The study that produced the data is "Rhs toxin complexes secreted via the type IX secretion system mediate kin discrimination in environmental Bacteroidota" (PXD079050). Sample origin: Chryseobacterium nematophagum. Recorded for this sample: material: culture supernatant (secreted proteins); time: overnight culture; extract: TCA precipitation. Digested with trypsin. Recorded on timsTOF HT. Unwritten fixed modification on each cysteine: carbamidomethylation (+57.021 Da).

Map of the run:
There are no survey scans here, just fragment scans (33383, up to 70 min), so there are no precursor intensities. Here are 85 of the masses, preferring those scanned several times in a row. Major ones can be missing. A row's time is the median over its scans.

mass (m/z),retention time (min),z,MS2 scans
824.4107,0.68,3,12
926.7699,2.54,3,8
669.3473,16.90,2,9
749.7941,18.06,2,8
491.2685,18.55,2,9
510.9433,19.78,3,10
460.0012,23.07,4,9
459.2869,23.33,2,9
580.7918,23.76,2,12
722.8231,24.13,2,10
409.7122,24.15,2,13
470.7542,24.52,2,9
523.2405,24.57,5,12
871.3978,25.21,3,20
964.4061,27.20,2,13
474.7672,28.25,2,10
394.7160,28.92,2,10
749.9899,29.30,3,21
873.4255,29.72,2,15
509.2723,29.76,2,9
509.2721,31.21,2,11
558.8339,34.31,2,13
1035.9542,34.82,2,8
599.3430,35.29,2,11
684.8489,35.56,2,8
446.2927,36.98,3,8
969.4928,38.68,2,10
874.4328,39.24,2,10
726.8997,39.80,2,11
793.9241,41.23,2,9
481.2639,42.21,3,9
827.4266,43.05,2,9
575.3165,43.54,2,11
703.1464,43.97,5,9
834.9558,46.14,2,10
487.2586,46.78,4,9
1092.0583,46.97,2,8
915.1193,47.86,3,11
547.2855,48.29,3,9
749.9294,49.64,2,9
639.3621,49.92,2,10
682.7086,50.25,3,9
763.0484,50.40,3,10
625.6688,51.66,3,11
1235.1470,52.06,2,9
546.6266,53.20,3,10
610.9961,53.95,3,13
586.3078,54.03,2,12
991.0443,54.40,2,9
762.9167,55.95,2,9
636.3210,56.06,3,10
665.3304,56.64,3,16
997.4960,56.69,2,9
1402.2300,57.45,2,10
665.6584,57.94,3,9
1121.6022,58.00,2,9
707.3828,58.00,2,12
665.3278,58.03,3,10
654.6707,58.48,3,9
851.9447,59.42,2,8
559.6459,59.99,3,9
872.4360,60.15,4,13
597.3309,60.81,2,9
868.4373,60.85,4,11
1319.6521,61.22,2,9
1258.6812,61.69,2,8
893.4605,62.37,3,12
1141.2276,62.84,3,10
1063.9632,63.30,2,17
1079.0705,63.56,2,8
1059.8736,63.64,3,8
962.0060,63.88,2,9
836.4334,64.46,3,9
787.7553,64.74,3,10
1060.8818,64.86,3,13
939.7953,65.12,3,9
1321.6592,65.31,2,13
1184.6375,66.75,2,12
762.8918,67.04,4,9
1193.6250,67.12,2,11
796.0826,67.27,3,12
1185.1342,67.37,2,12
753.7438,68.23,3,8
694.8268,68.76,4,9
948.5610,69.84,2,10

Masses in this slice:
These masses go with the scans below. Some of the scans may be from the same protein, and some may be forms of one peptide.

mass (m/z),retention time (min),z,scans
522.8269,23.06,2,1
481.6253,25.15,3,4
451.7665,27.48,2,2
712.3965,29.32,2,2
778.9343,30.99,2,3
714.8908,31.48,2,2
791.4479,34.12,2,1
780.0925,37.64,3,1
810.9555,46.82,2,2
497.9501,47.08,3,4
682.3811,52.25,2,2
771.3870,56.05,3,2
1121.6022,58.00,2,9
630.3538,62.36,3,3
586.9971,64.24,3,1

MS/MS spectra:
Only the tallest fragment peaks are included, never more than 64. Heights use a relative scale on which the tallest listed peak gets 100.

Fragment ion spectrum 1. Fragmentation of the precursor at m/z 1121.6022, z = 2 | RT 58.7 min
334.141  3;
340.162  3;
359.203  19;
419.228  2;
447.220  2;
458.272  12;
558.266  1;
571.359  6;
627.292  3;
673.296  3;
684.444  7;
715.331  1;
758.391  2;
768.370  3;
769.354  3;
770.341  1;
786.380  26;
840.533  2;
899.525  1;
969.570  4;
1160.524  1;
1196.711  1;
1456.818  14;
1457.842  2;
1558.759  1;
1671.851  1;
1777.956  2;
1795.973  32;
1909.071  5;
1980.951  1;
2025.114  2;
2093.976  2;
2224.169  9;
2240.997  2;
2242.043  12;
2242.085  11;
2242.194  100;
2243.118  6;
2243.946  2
Peak labels: none
Peptide: no confident match

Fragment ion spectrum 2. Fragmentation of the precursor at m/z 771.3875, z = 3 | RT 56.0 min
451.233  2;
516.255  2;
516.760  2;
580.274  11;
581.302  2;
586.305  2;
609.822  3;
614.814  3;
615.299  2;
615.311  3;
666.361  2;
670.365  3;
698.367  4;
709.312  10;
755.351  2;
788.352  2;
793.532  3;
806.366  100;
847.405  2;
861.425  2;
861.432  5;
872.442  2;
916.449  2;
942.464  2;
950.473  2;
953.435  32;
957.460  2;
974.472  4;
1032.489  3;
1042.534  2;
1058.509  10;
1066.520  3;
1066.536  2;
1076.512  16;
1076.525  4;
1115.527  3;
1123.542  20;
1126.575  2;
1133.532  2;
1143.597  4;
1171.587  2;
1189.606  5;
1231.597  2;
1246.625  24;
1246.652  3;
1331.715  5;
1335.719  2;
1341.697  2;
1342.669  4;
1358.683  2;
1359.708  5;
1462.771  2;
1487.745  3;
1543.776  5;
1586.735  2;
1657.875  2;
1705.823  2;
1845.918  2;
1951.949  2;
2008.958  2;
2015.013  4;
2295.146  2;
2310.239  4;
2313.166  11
Peak labels: y3 451.233 | y4 580.274 | b11-H2O++ 586.305 | b12-H2O++ 614.814 | b12-NH3++ 615.299 | b12-H2O++ isotope 615.311 | a7 670.365 | b7 698.367 | y5 709.312 | y6-H2O 788.352 | y6 806.366 | b8 861.425 | y7 953.435 | b9-H2O 957.460 | b10-H2O 1058.509 | y8 1066.520 | b10 1076.512 | y9 1123.542 | b11-H2O 1171.587 | b11 1189.606 | b12 1246.625 | a13 1331.715 | b13-H2O 1341.697 | b13-NH3 1342.669 | b13 1359.708 | y16 1951.949 | b18 2008.958
Peptide: GFVGSHLYNTLGLFPEEFER, 0.99
From: NAD-dependent epimerase/dehydratase family protein (D1632_06615, A0A3M7L951)

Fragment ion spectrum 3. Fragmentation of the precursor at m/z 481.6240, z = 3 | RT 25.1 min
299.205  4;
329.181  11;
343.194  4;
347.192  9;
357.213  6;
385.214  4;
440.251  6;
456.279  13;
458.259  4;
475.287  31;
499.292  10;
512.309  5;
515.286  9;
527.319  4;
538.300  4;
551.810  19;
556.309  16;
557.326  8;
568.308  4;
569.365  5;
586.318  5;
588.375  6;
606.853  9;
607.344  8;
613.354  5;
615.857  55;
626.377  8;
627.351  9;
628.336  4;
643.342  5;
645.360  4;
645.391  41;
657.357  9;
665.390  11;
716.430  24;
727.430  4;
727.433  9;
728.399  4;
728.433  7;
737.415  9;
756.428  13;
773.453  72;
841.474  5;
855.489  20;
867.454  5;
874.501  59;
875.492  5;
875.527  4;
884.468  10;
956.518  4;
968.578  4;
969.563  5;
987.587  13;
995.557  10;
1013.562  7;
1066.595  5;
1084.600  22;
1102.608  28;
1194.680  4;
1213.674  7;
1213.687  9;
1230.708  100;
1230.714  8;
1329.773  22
Peak labels: y3-H2O 329.181 | internal-VKD 343.194 | y3 347.192 | internal-KDL 357.213 | b4 456.279 | y4-NH3 458.259 | y4 475.287 | y11++ 551.810 | b5 569.365 | y5 588.375 | y12-H2O++ 606.853 | y12-NH3++ 607.344 | b12++ 613.354 | y12++ 615.857 | y6 645.391 | y13++ 665.390 | y7 716.430 | b7 727.433 | b7 isotope 728.433 | y8-NH3 756.428 | y8 773.453 | b9 855.489 | y9 874.501 | b10 968.578 | y10-H2O 969.563 | y10 987.587 | y11-H2O 1084.600 | y11 1102.608 | y12-NH3 1213.674 | y12 1230.708 | y13 1329.773
Peptide: LVKDLTGAGLKEAK, 0.99
From: Large ribosomal subunit protein bL12 (rplL, A0A3M7L5P5)

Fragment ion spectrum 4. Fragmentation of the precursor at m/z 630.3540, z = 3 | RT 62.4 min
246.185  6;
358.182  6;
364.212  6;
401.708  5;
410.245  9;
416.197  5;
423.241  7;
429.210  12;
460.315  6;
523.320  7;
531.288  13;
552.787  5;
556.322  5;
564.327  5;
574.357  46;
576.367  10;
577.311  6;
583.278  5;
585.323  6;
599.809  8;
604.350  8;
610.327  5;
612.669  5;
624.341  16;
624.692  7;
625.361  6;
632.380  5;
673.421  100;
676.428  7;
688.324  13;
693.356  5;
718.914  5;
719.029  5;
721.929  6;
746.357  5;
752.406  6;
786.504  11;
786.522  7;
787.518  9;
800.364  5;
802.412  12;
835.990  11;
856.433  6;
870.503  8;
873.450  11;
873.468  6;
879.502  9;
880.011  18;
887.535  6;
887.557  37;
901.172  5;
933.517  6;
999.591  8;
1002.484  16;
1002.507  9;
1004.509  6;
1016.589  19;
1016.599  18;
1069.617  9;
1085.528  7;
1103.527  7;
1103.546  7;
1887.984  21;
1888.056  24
Peak labels: y2 246.185 | b7++ 401.708 | y4 460.315 | y5 574.357 | b11-H2O++ 599.809 | prec-H2O+++ 624.341 | y6 673.421 | y13++ 721.929 | y7 786.504 | b7 802.412 | y15++ 835.990 | b8-NH3 856.433 | y16-H2O++ 870.503 | b8 873.450 | y16++ 879.502 | y16++ isotope 880.011 | y8 887.557 | y9-NH3 999.591 | b9 1002.484 | y9 1016.599 | y10-H2O 1069.617 | b10-H2O 1085.528 | b10 1103.546
Peptide: MSDLKNLAETLVNLTVK, 0.99
From: Large ribosomal subunit protein bL12 (rplL, A0A3M7L5P5)

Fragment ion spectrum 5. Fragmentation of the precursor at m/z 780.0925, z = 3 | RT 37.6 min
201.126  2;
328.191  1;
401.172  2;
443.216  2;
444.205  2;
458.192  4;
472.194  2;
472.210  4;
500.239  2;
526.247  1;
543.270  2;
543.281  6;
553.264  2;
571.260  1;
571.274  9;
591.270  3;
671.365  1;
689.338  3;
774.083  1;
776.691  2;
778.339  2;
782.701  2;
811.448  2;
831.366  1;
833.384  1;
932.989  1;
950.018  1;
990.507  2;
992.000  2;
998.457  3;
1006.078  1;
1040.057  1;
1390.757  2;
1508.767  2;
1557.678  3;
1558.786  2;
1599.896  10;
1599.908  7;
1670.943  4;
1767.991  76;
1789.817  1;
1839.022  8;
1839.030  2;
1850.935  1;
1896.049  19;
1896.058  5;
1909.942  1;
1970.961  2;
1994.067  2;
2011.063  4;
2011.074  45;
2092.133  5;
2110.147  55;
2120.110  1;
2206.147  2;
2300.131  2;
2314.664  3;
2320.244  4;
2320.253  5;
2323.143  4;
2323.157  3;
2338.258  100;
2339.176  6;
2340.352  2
Peak labels: a2 201.126 | b3 328.191 | b4 443.216 | b5 500.239 | a6 543.281 | b6-H2O 553.264 | b6 571.274 | prec-H2O+++ 774.083 | y9 990.507 | y15 1599.896 | y16 1670.943 | y17 1767.991 | y18 1839.022 | y19 1896.049 | y20-NH3 1994.067 | y20 2011.074 | y21-H2O 2092.133 | y21 2110.147 | prec 2338.258
Peptide: DIVDGAPAPIKTGISKDEAEALK, 0.90
From: Large ribosomal subunit protein bL12 (rplL, A0A3M7L5P5)

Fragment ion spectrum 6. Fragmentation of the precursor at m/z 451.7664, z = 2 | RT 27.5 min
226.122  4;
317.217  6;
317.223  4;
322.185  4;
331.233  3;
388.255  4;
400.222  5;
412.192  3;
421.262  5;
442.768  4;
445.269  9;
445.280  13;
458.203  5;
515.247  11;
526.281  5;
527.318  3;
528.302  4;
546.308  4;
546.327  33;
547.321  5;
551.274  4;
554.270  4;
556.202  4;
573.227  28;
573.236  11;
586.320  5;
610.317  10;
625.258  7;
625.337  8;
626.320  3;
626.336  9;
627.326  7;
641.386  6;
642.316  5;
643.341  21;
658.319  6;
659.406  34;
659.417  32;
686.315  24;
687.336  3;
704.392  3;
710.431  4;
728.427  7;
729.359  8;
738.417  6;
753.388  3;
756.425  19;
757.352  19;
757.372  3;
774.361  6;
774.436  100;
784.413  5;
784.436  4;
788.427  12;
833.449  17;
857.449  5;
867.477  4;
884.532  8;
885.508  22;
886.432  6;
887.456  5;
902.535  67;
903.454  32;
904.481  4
Peak labels: b2-H2O 226.122 | y3 317.217 | y4 388.255 | prec-H2O++ 442.768 | y5 445.280 | y6 546.327 | b6 586.320 | b7-H2O 625.337 | b7-NH3 626.320 | b7 643.341 | y7 659.406 | a8 728.427 | b8-H2O 738.417 | b8 756.425 | y8 774.436 | prec 902.535
Peptide: KDLTGAGLK, 0.99
From: Large ribosomal subunit protein bL12 (rplL, A0A3M7L5P5)

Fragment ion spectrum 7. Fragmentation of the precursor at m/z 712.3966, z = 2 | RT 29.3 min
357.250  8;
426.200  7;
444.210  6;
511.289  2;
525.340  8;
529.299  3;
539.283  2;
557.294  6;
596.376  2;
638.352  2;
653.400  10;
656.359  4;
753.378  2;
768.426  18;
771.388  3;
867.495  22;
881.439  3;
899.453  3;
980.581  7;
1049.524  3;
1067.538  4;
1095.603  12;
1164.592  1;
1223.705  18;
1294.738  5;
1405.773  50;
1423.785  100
Peak labels: y3 357.250 | b4-H2O 426.200 | b4 444.210 | y5 525.340 | a5 529.299 | b5-H2O 539.283 | b5 557.294 | y6 596.376 | b6-H2O 638.352 | y7 653.400 | b6 656.359 | b7-H2O 753.378 | y8 768.426 | b7 771.388 | y9 867.495 | b9-H2O 881.439 | b9 899.453 | y10 980.581 | b11-H2O 1049.524 | b11 1067.538 | y11 1095.603 | b12 1164.592 | y12 1223.705 | y13 1294.738 | prec 1423.785
Peptide: EAKDIVDGAPAPIK, 0.99
From: Large ribosomal subunit protein bL12 (rplL, A0A3M7L5P5)

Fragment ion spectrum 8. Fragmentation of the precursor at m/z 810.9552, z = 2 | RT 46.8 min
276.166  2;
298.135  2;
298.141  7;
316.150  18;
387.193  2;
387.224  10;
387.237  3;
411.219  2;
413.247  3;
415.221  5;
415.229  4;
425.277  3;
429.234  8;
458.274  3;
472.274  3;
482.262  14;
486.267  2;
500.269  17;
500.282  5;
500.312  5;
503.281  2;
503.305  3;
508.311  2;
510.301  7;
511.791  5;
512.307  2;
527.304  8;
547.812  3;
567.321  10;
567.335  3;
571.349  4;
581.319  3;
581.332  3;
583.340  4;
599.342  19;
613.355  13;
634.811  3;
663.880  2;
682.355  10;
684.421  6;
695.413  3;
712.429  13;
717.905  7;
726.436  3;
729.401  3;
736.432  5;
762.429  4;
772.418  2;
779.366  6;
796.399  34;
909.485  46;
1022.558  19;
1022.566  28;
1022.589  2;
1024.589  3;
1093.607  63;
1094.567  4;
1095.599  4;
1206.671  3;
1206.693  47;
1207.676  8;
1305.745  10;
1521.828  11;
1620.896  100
Peak labels: y2 276.166 | b3-H2O 298.141 | b3 316.150 | a4 387.224 | y3-NH3 387.237 | b4 415.221 | internal-SEVL 429.234 | y8-NH3++ 503.281 | b5-H2O 510.301 | y8++ 511.791 | y4 567.321 | a6 571.349 | b6-H2O 581.332 | b6 599.342 | y5 682.355 | b7 712.429 | y12++ 717.905 | y6-NH3 779.366 | y6 796.399 | y7 909.485 | y8 1022.566 | y9 1093.607 | y10 1206.693 | y11 1305.745 | y13 1521.828 | prec 1620.896
Peptide: VSEVLALLNDYKTR, 0.99
From: NAD-dependent epimerase/dehydratase family protein (D1632_06615, A0A3M7L951)

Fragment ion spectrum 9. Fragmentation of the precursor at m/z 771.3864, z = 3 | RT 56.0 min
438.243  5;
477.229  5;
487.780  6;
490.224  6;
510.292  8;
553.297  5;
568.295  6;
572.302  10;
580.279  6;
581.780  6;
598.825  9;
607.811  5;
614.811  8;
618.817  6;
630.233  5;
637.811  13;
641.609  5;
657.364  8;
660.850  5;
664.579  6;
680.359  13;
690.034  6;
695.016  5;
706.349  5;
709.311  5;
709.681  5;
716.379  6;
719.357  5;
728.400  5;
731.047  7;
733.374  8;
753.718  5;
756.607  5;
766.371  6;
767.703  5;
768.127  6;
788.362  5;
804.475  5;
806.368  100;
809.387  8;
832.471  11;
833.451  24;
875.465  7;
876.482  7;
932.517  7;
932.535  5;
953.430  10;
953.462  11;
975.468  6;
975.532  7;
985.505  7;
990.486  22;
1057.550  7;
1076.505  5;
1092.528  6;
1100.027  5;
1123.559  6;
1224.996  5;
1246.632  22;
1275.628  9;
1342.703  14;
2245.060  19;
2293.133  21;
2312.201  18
The same precursor as scan 2 and at about the same time. Recurring here: scan 2's b10, b12, y4, y5, y6, y7 and y9.
Peak labels: y7++ 477.229 | y4 580.279 | b12-H2O++ 614.811 | y10++ 618.817 | b13++ 680.359 | y5 709.311 | y6-H2O 788.362 | y6 806.368 | y7 953.430 | b9 975.468 | b10 1076.505 | y9 1123.559 | b12 1246.632 | b13-NH3 1342.703
Peptide: GFVGSHLYNTLGLFPEEFER, 0.90
From: NAD-dependent epimerase/dehydratase family protein (D1632_06615, A0A3M7L951)

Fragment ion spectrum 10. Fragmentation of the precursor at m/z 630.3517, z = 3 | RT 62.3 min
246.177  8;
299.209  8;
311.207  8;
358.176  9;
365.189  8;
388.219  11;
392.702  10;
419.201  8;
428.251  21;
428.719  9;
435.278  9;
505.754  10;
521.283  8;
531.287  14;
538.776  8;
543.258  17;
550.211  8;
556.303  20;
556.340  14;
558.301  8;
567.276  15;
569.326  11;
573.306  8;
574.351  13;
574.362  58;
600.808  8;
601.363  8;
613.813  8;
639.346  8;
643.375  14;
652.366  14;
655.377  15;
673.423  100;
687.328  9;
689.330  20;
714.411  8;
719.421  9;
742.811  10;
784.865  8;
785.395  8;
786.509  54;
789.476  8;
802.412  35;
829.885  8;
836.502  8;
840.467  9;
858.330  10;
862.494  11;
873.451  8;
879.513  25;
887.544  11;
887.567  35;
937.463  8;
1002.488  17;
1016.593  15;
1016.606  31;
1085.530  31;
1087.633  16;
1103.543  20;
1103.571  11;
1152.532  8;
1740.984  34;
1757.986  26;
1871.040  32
The same precursor as scan 4 and at about the same time. The peaks in common include that scan's b10, y2, y5, y6, y7, y8, y9 and y16++.
Peak labels: y2 246.177 | b7-H2O++ 392.702 | internal-TLVN 428.251 | b8-NH3++ 428.719 | y8-H2O++ 435.278 | b10-H2O++ 543.258 | y5-H2O 556.340 | y5 574.351 | y6 673.423 | b6 689.330 | b7-NH3 785.395 | y7 786.509 | b7 802.412 | b8 873.451 | y16++ 879.513 | y8 887.567 | b9 1002.488 | y9 1016.593 | b10-H2O 1085.530 | y10 1087.633 | b10 1103.543 | y16-NH3 1740.984 | y16 1757.986
Peptide: MSDLKNLAETLVNLTVK, 0.99
From: Large ribosomal subunit protein bL12 (rplL, A0A3M7L5P5)

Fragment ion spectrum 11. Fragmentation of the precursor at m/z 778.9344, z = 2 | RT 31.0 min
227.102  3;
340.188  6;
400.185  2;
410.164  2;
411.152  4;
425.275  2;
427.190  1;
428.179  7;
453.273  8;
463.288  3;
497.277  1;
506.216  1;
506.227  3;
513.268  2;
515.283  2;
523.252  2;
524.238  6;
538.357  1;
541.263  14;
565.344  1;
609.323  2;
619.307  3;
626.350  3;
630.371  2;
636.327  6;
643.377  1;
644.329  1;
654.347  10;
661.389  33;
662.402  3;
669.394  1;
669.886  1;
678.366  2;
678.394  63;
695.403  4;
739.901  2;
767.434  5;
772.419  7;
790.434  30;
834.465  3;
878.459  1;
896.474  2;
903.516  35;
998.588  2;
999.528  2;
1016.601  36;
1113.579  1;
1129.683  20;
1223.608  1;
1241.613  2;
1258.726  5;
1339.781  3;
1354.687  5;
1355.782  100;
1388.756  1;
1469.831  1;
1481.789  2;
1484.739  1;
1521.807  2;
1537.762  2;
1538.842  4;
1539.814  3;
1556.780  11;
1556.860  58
Peak labels: internal-PE 227.102 | internal-PEL 340.188 | a4 400.185 | b4-H2O 410.164 | b4-NH3 411.152 | b4 428.179 | internal-PELL 453.273 | y4 463.288 | a5 513.268 | internal-PTSTK 515.283 | b5-H2O 523.252 | b5-NH3 524.238 | b5 541.263 | y10++ 565.344 | a6 626.350 | y6-H2O 643.377 | b6 654.347 | y6 661.389 | y12-H2O++ 669.394 | y12-NH3++ 669.886 | y12++ 678.394 | internal-PELLIE 695.403 | b7 767.434 | y7-H2O 772.419 | y7 790.434 | b8-H2O 878.459 | b8 896.474 | y8 903.516 | y9-H2O 998.588 | y9 1016.601 | y10 1129.683 | y11 1258.726 | y12 1355.782 | y13 1469.831 | prec 1556.860
Peptide: SNPELLIEPTSTKK, 0.99
From: NAD-dependent epimerase/dehydratase family protein (D1632_06615, A0A3M7L951)

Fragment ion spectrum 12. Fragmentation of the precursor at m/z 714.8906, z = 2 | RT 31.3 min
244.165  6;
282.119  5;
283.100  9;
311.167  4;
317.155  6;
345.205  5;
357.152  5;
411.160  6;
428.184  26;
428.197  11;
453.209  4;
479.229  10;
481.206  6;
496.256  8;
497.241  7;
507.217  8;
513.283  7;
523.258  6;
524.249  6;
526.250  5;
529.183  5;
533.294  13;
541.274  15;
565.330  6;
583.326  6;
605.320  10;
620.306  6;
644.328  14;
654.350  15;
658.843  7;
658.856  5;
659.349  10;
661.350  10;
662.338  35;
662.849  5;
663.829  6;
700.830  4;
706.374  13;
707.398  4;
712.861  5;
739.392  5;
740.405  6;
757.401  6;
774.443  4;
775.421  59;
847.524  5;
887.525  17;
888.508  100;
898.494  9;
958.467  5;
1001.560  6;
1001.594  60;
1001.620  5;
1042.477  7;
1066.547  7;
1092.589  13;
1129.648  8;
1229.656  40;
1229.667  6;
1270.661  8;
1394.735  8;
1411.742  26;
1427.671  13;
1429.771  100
Against scan 11, this peptide measures about 128.09 Da lighter. Recurring here: scan 11's b4 and b6. Shifted by that mass: scan 11's y6 to 533.294 (y5 here), y7 to 662.338 (y6 here), y8 to 775.421 (y7 here), y9 to 888.508 (y8 here), y10 to 1001.594 (y9 here).
Peak labels: b4 428.184 | b5-H2O 523.258 | y5 533.294 | y6-H2O 644.328 | b6 654.350 | y6 662.338 | y12-NH3++ 662.849 | prec-NH3++ 706.374 | y7-H2O 757.401 | y7 775.421 | y8 888.508 | y9 1001.594
Peptide: SNPELLIEPTSTK, 0.90
From: NAD-dependent epimerase/dehydratase family protein (D1632_06615, A0A3M7L951)

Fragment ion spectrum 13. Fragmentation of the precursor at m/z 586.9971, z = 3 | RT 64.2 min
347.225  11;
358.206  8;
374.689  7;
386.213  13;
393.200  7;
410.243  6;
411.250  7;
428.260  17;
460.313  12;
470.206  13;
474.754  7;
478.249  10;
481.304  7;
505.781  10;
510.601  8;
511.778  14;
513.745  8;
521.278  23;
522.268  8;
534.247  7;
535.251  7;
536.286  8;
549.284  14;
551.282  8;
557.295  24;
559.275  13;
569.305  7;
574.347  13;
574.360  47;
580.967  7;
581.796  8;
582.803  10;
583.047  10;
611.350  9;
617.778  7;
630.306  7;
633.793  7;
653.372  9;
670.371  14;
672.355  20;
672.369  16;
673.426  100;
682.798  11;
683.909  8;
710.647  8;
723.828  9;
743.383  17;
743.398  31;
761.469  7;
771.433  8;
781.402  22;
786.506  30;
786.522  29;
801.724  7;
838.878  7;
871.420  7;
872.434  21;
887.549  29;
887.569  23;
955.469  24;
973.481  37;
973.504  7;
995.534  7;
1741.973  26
Against scan 10, this peptide measures about 130.06 Da lighter. Shared peaks include scan 10's y5, y6, y7 and y8. Moved by the same mass: scan 10's b6 to 559.275 (b5 here), b7 to 672.355 (b6 here), b8 to 743.398 (b7 here), b9 to 872.434 (b8 here), b10 to 973.481 (b9 here).
Peak labels: y3 347.225 | y4 460.313 | b9-H2O++ 478.249 | b5 559.275 | y5 574.360 | b6 672.355 | y6 673.426 | b7 743.398 | y7 786.506 | b8 872.434 | y8 887.549 | b9-H2O 955.469 | b9 973.481
Peptide: SDLKN[Deamidated]LAETLVNLTVK, 0.95
From: Large ribosomal subunit protein bL12 (rplL, A0A3M7L5P5)

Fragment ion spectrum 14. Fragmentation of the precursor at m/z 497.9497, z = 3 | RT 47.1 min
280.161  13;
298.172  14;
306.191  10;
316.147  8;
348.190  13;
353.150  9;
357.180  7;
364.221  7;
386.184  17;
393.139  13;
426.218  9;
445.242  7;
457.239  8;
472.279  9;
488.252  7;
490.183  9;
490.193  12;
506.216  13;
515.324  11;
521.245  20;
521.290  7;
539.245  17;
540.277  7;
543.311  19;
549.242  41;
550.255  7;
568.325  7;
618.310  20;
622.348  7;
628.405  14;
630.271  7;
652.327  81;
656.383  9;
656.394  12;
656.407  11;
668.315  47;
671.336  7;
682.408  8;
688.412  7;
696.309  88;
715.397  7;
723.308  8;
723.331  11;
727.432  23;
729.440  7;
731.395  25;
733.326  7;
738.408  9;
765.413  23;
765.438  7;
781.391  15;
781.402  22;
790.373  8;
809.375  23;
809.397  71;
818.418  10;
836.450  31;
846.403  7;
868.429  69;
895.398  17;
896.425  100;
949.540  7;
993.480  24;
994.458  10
Peak labels: b3-NH3 298.172 | b7++ 364.221 | internal-NDY 393.139 | y4 539.245 | b5 543.311 | a6 628.405 | y5 652.327 | b6 656.394 | b7 727.432 | y6 765.413 | y7 836.450 | y8 949.540
Peptide: KVSEVLALLNDYK, 0.90
From: NAD-dependent epimerase/dehydratase family protein (D1632_06615, A0A3M7L951)

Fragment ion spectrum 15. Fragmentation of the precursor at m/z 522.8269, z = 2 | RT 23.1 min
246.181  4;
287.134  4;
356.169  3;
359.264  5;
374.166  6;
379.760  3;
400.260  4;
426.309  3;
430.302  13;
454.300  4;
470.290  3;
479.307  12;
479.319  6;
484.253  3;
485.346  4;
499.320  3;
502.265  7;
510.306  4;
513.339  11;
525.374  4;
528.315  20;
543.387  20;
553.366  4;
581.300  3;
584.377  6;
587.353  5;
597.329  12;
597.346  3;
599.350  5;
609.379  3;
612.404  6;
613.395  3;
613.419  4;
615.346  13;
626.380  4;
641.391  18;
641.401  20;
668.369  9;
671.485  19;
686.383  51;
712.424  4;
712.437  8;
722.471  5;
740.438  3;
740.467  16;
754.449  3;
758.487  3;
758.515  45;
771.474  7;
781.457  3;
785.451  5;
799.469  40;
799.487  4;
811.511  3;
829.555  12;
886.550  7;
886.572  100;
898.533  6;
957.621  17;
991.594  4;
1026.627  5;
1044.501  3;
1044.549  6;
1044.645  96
Peak labels: y2 246.181 | b4 287.134 | y3 359.264 | b5 374.166 | y7++ 379.760 | internal-KLAI 426.309 | y4 430.302 | y10++ 479.307 | b6-H2O 484.253 | b6 502.265 | y5 543.387 | a7 587.353 | b7-H2O 597.329 | b7 615.346 | b8-H2O 668.369 | y6 671.485 | b8 686.383 | y7 758.515 | a9 771.474 | b9-H2O 781.457 | b9 799.469 | y8 829.555 | y9 886.572 | b10 898.533 | y10 957.621 | prec 1044.645
Peptide: SAGASKLAIVK, 0.99
From: Large ribosomal subunit protein bL12 (rplL, A0A3M7L5P5)

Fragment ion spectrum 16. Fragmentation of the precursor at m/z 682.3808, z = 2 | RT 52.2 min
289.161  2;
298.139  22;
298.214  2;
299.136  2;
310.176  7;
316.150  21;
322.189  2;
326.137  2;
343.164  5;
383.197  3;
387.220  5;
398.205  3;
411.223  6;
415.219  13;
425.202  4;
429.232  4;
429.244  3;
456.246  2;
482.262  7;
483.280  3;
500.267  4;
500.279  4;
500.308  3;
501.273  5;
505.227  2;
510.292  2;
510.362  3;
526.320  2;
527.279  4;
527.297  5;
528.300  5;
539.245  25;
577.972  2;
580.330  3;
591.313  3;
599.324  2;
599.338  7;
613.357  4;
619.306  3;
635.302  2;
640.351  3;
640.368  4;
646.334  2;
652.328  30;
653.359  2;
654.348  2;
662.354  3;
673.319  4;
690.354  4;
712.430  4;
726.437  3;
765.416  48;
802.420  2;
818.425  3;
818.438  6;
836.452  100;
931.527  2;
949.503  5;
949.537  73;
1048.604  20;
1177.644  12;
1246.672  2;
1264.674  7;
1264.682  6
Relative to scan 14, this peptide measures about 128.08 Da lighter. The peaks in common include that scan's y4, y5, y6, y7 and y8. Moved by the same mass: scan 14's b6 to 528.300 (b5 here), b7 to 599.338 (b6 here).
Peak labels: b3-H2O 298.139 | internal-LAL 298.214 | y2 310.176 | b3 316.150 | internal-LND 343.164 | b4 415.219 | y3 425.202 | internal-SEVL 429.232 | internal-LLND 456.246 | a5 500.308 | b5-H2O 510.292 | b5 528.300 | y4 539.245 | y10-H2O++ 580.330 | b6 599.338 | y5-NH3 635.302 | y5 652.328 | b7 712.430 | y6 765.416 | y7-H2O 818.438 | y7 836.452 | y8-H2O 931.527 | y8 949.537 | y9 1048.604 | y10 1177.644 | y11-H2O 1246.672 | y11 1264.682
Peptide: VSEVLALLNDYK, 0.99
From: NAD-dependent epimerase/dehydratase family protein (D1632_06615, A0A3M7L951)

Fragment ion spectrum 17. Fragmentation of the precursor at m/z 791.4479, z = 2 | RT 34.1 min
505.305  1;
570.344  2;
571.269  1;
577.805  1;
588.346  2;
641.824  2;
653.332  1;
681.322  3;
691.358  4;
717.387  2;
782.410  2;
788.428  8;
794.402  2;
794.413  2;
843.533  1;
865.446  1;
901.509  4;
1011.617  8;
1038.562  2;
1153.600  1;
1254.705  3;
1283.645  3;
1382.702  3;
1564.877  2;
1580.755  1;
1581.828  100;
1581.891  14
Relative to scan 5, this peptide measures about 756.37 Da lighter. Recurring here: that scan's b6. Moved by the same mass: that scan's y15 to 843.533 (y8 here), y17 to 1011.617 (y10 here), y20 to 1254.705 (y13 here).
Peak labels: y5 505.305 | y12++ 570.344 | b6 571.269 | y8 843.533 | y10 1011.617 | y13 1254.705 | prec 1581.891
Peptide: DIVDGAPAPIKTGISK, 0.90
From: Large ribosomal subunit protein bL12 (rplL, A0A3M7L5P5)

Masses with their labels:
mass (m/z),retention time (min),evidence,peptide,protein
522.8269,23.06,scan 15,SAGASKLAIVK,rplL
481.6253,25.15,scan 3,LVKDLTGAGLKEAK,rplL
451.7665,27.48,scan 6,KDLTGAGLK,rplL
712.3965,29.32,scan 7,EAKDIVDGAPAPIK,rplL
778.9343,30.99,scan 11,SNPELLIEPTSTKK,NAD-dependent epimerase/dehydratase family protein (A0A3M7L951)
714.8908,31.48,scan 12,SNPELLIEPTSTK,NAD-dependent epimerase/dehydratase family protein (A0A3M7L951)
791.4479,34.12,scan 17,DIVDGAPAPIKTGISK,rplL
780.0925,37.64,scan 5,DIVDGAPAPIKTGISKDEAEALK,rplL
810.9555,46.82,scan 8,VSEVLALLNDYKTR,NAD-dependent epimerase/dehydratase family protein (A0A3M7L951)
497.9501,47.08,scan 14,KVSEVLALLNDYK,NAD-dependent epimerase/dehydratase family protein (A0A3M7L951)
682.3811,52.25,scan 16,VSEVLALLNDYK,NAD-dependent epimerase/dehydratase family protein (A0A3M7L951)
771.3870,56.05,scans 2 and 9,GFVGSHLYNTLGLFPEEFER,NAD-dependent epimerase/dehydratase family protein (A0A3M7L951)
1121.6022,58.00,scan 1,unknown,-
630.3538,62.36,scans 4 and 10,MSDLKNLAETLVNLTVK,rplL
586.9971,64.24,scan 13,SDLKN[Deamidated]LAETLVNLTVK,rplL

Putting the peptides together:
- Scans 2, 8, 9, 11, 12, 14 and 16: 6 peptides of NAD-dependent epimerase/dehydratase family protein (D1632_06615, A0A3M7L951). These scans cover residues 16-35 and 197-224 of its 377 residues.
- Scans 3, 4, 5, 6, 7, 10, 13, 15 and 17: 8 peptides of Large ribosomal subunit protein bL12 (rplL, A0A3M7L5P5). These scans cover residues 1-17 and 62-109 of its 122 residues.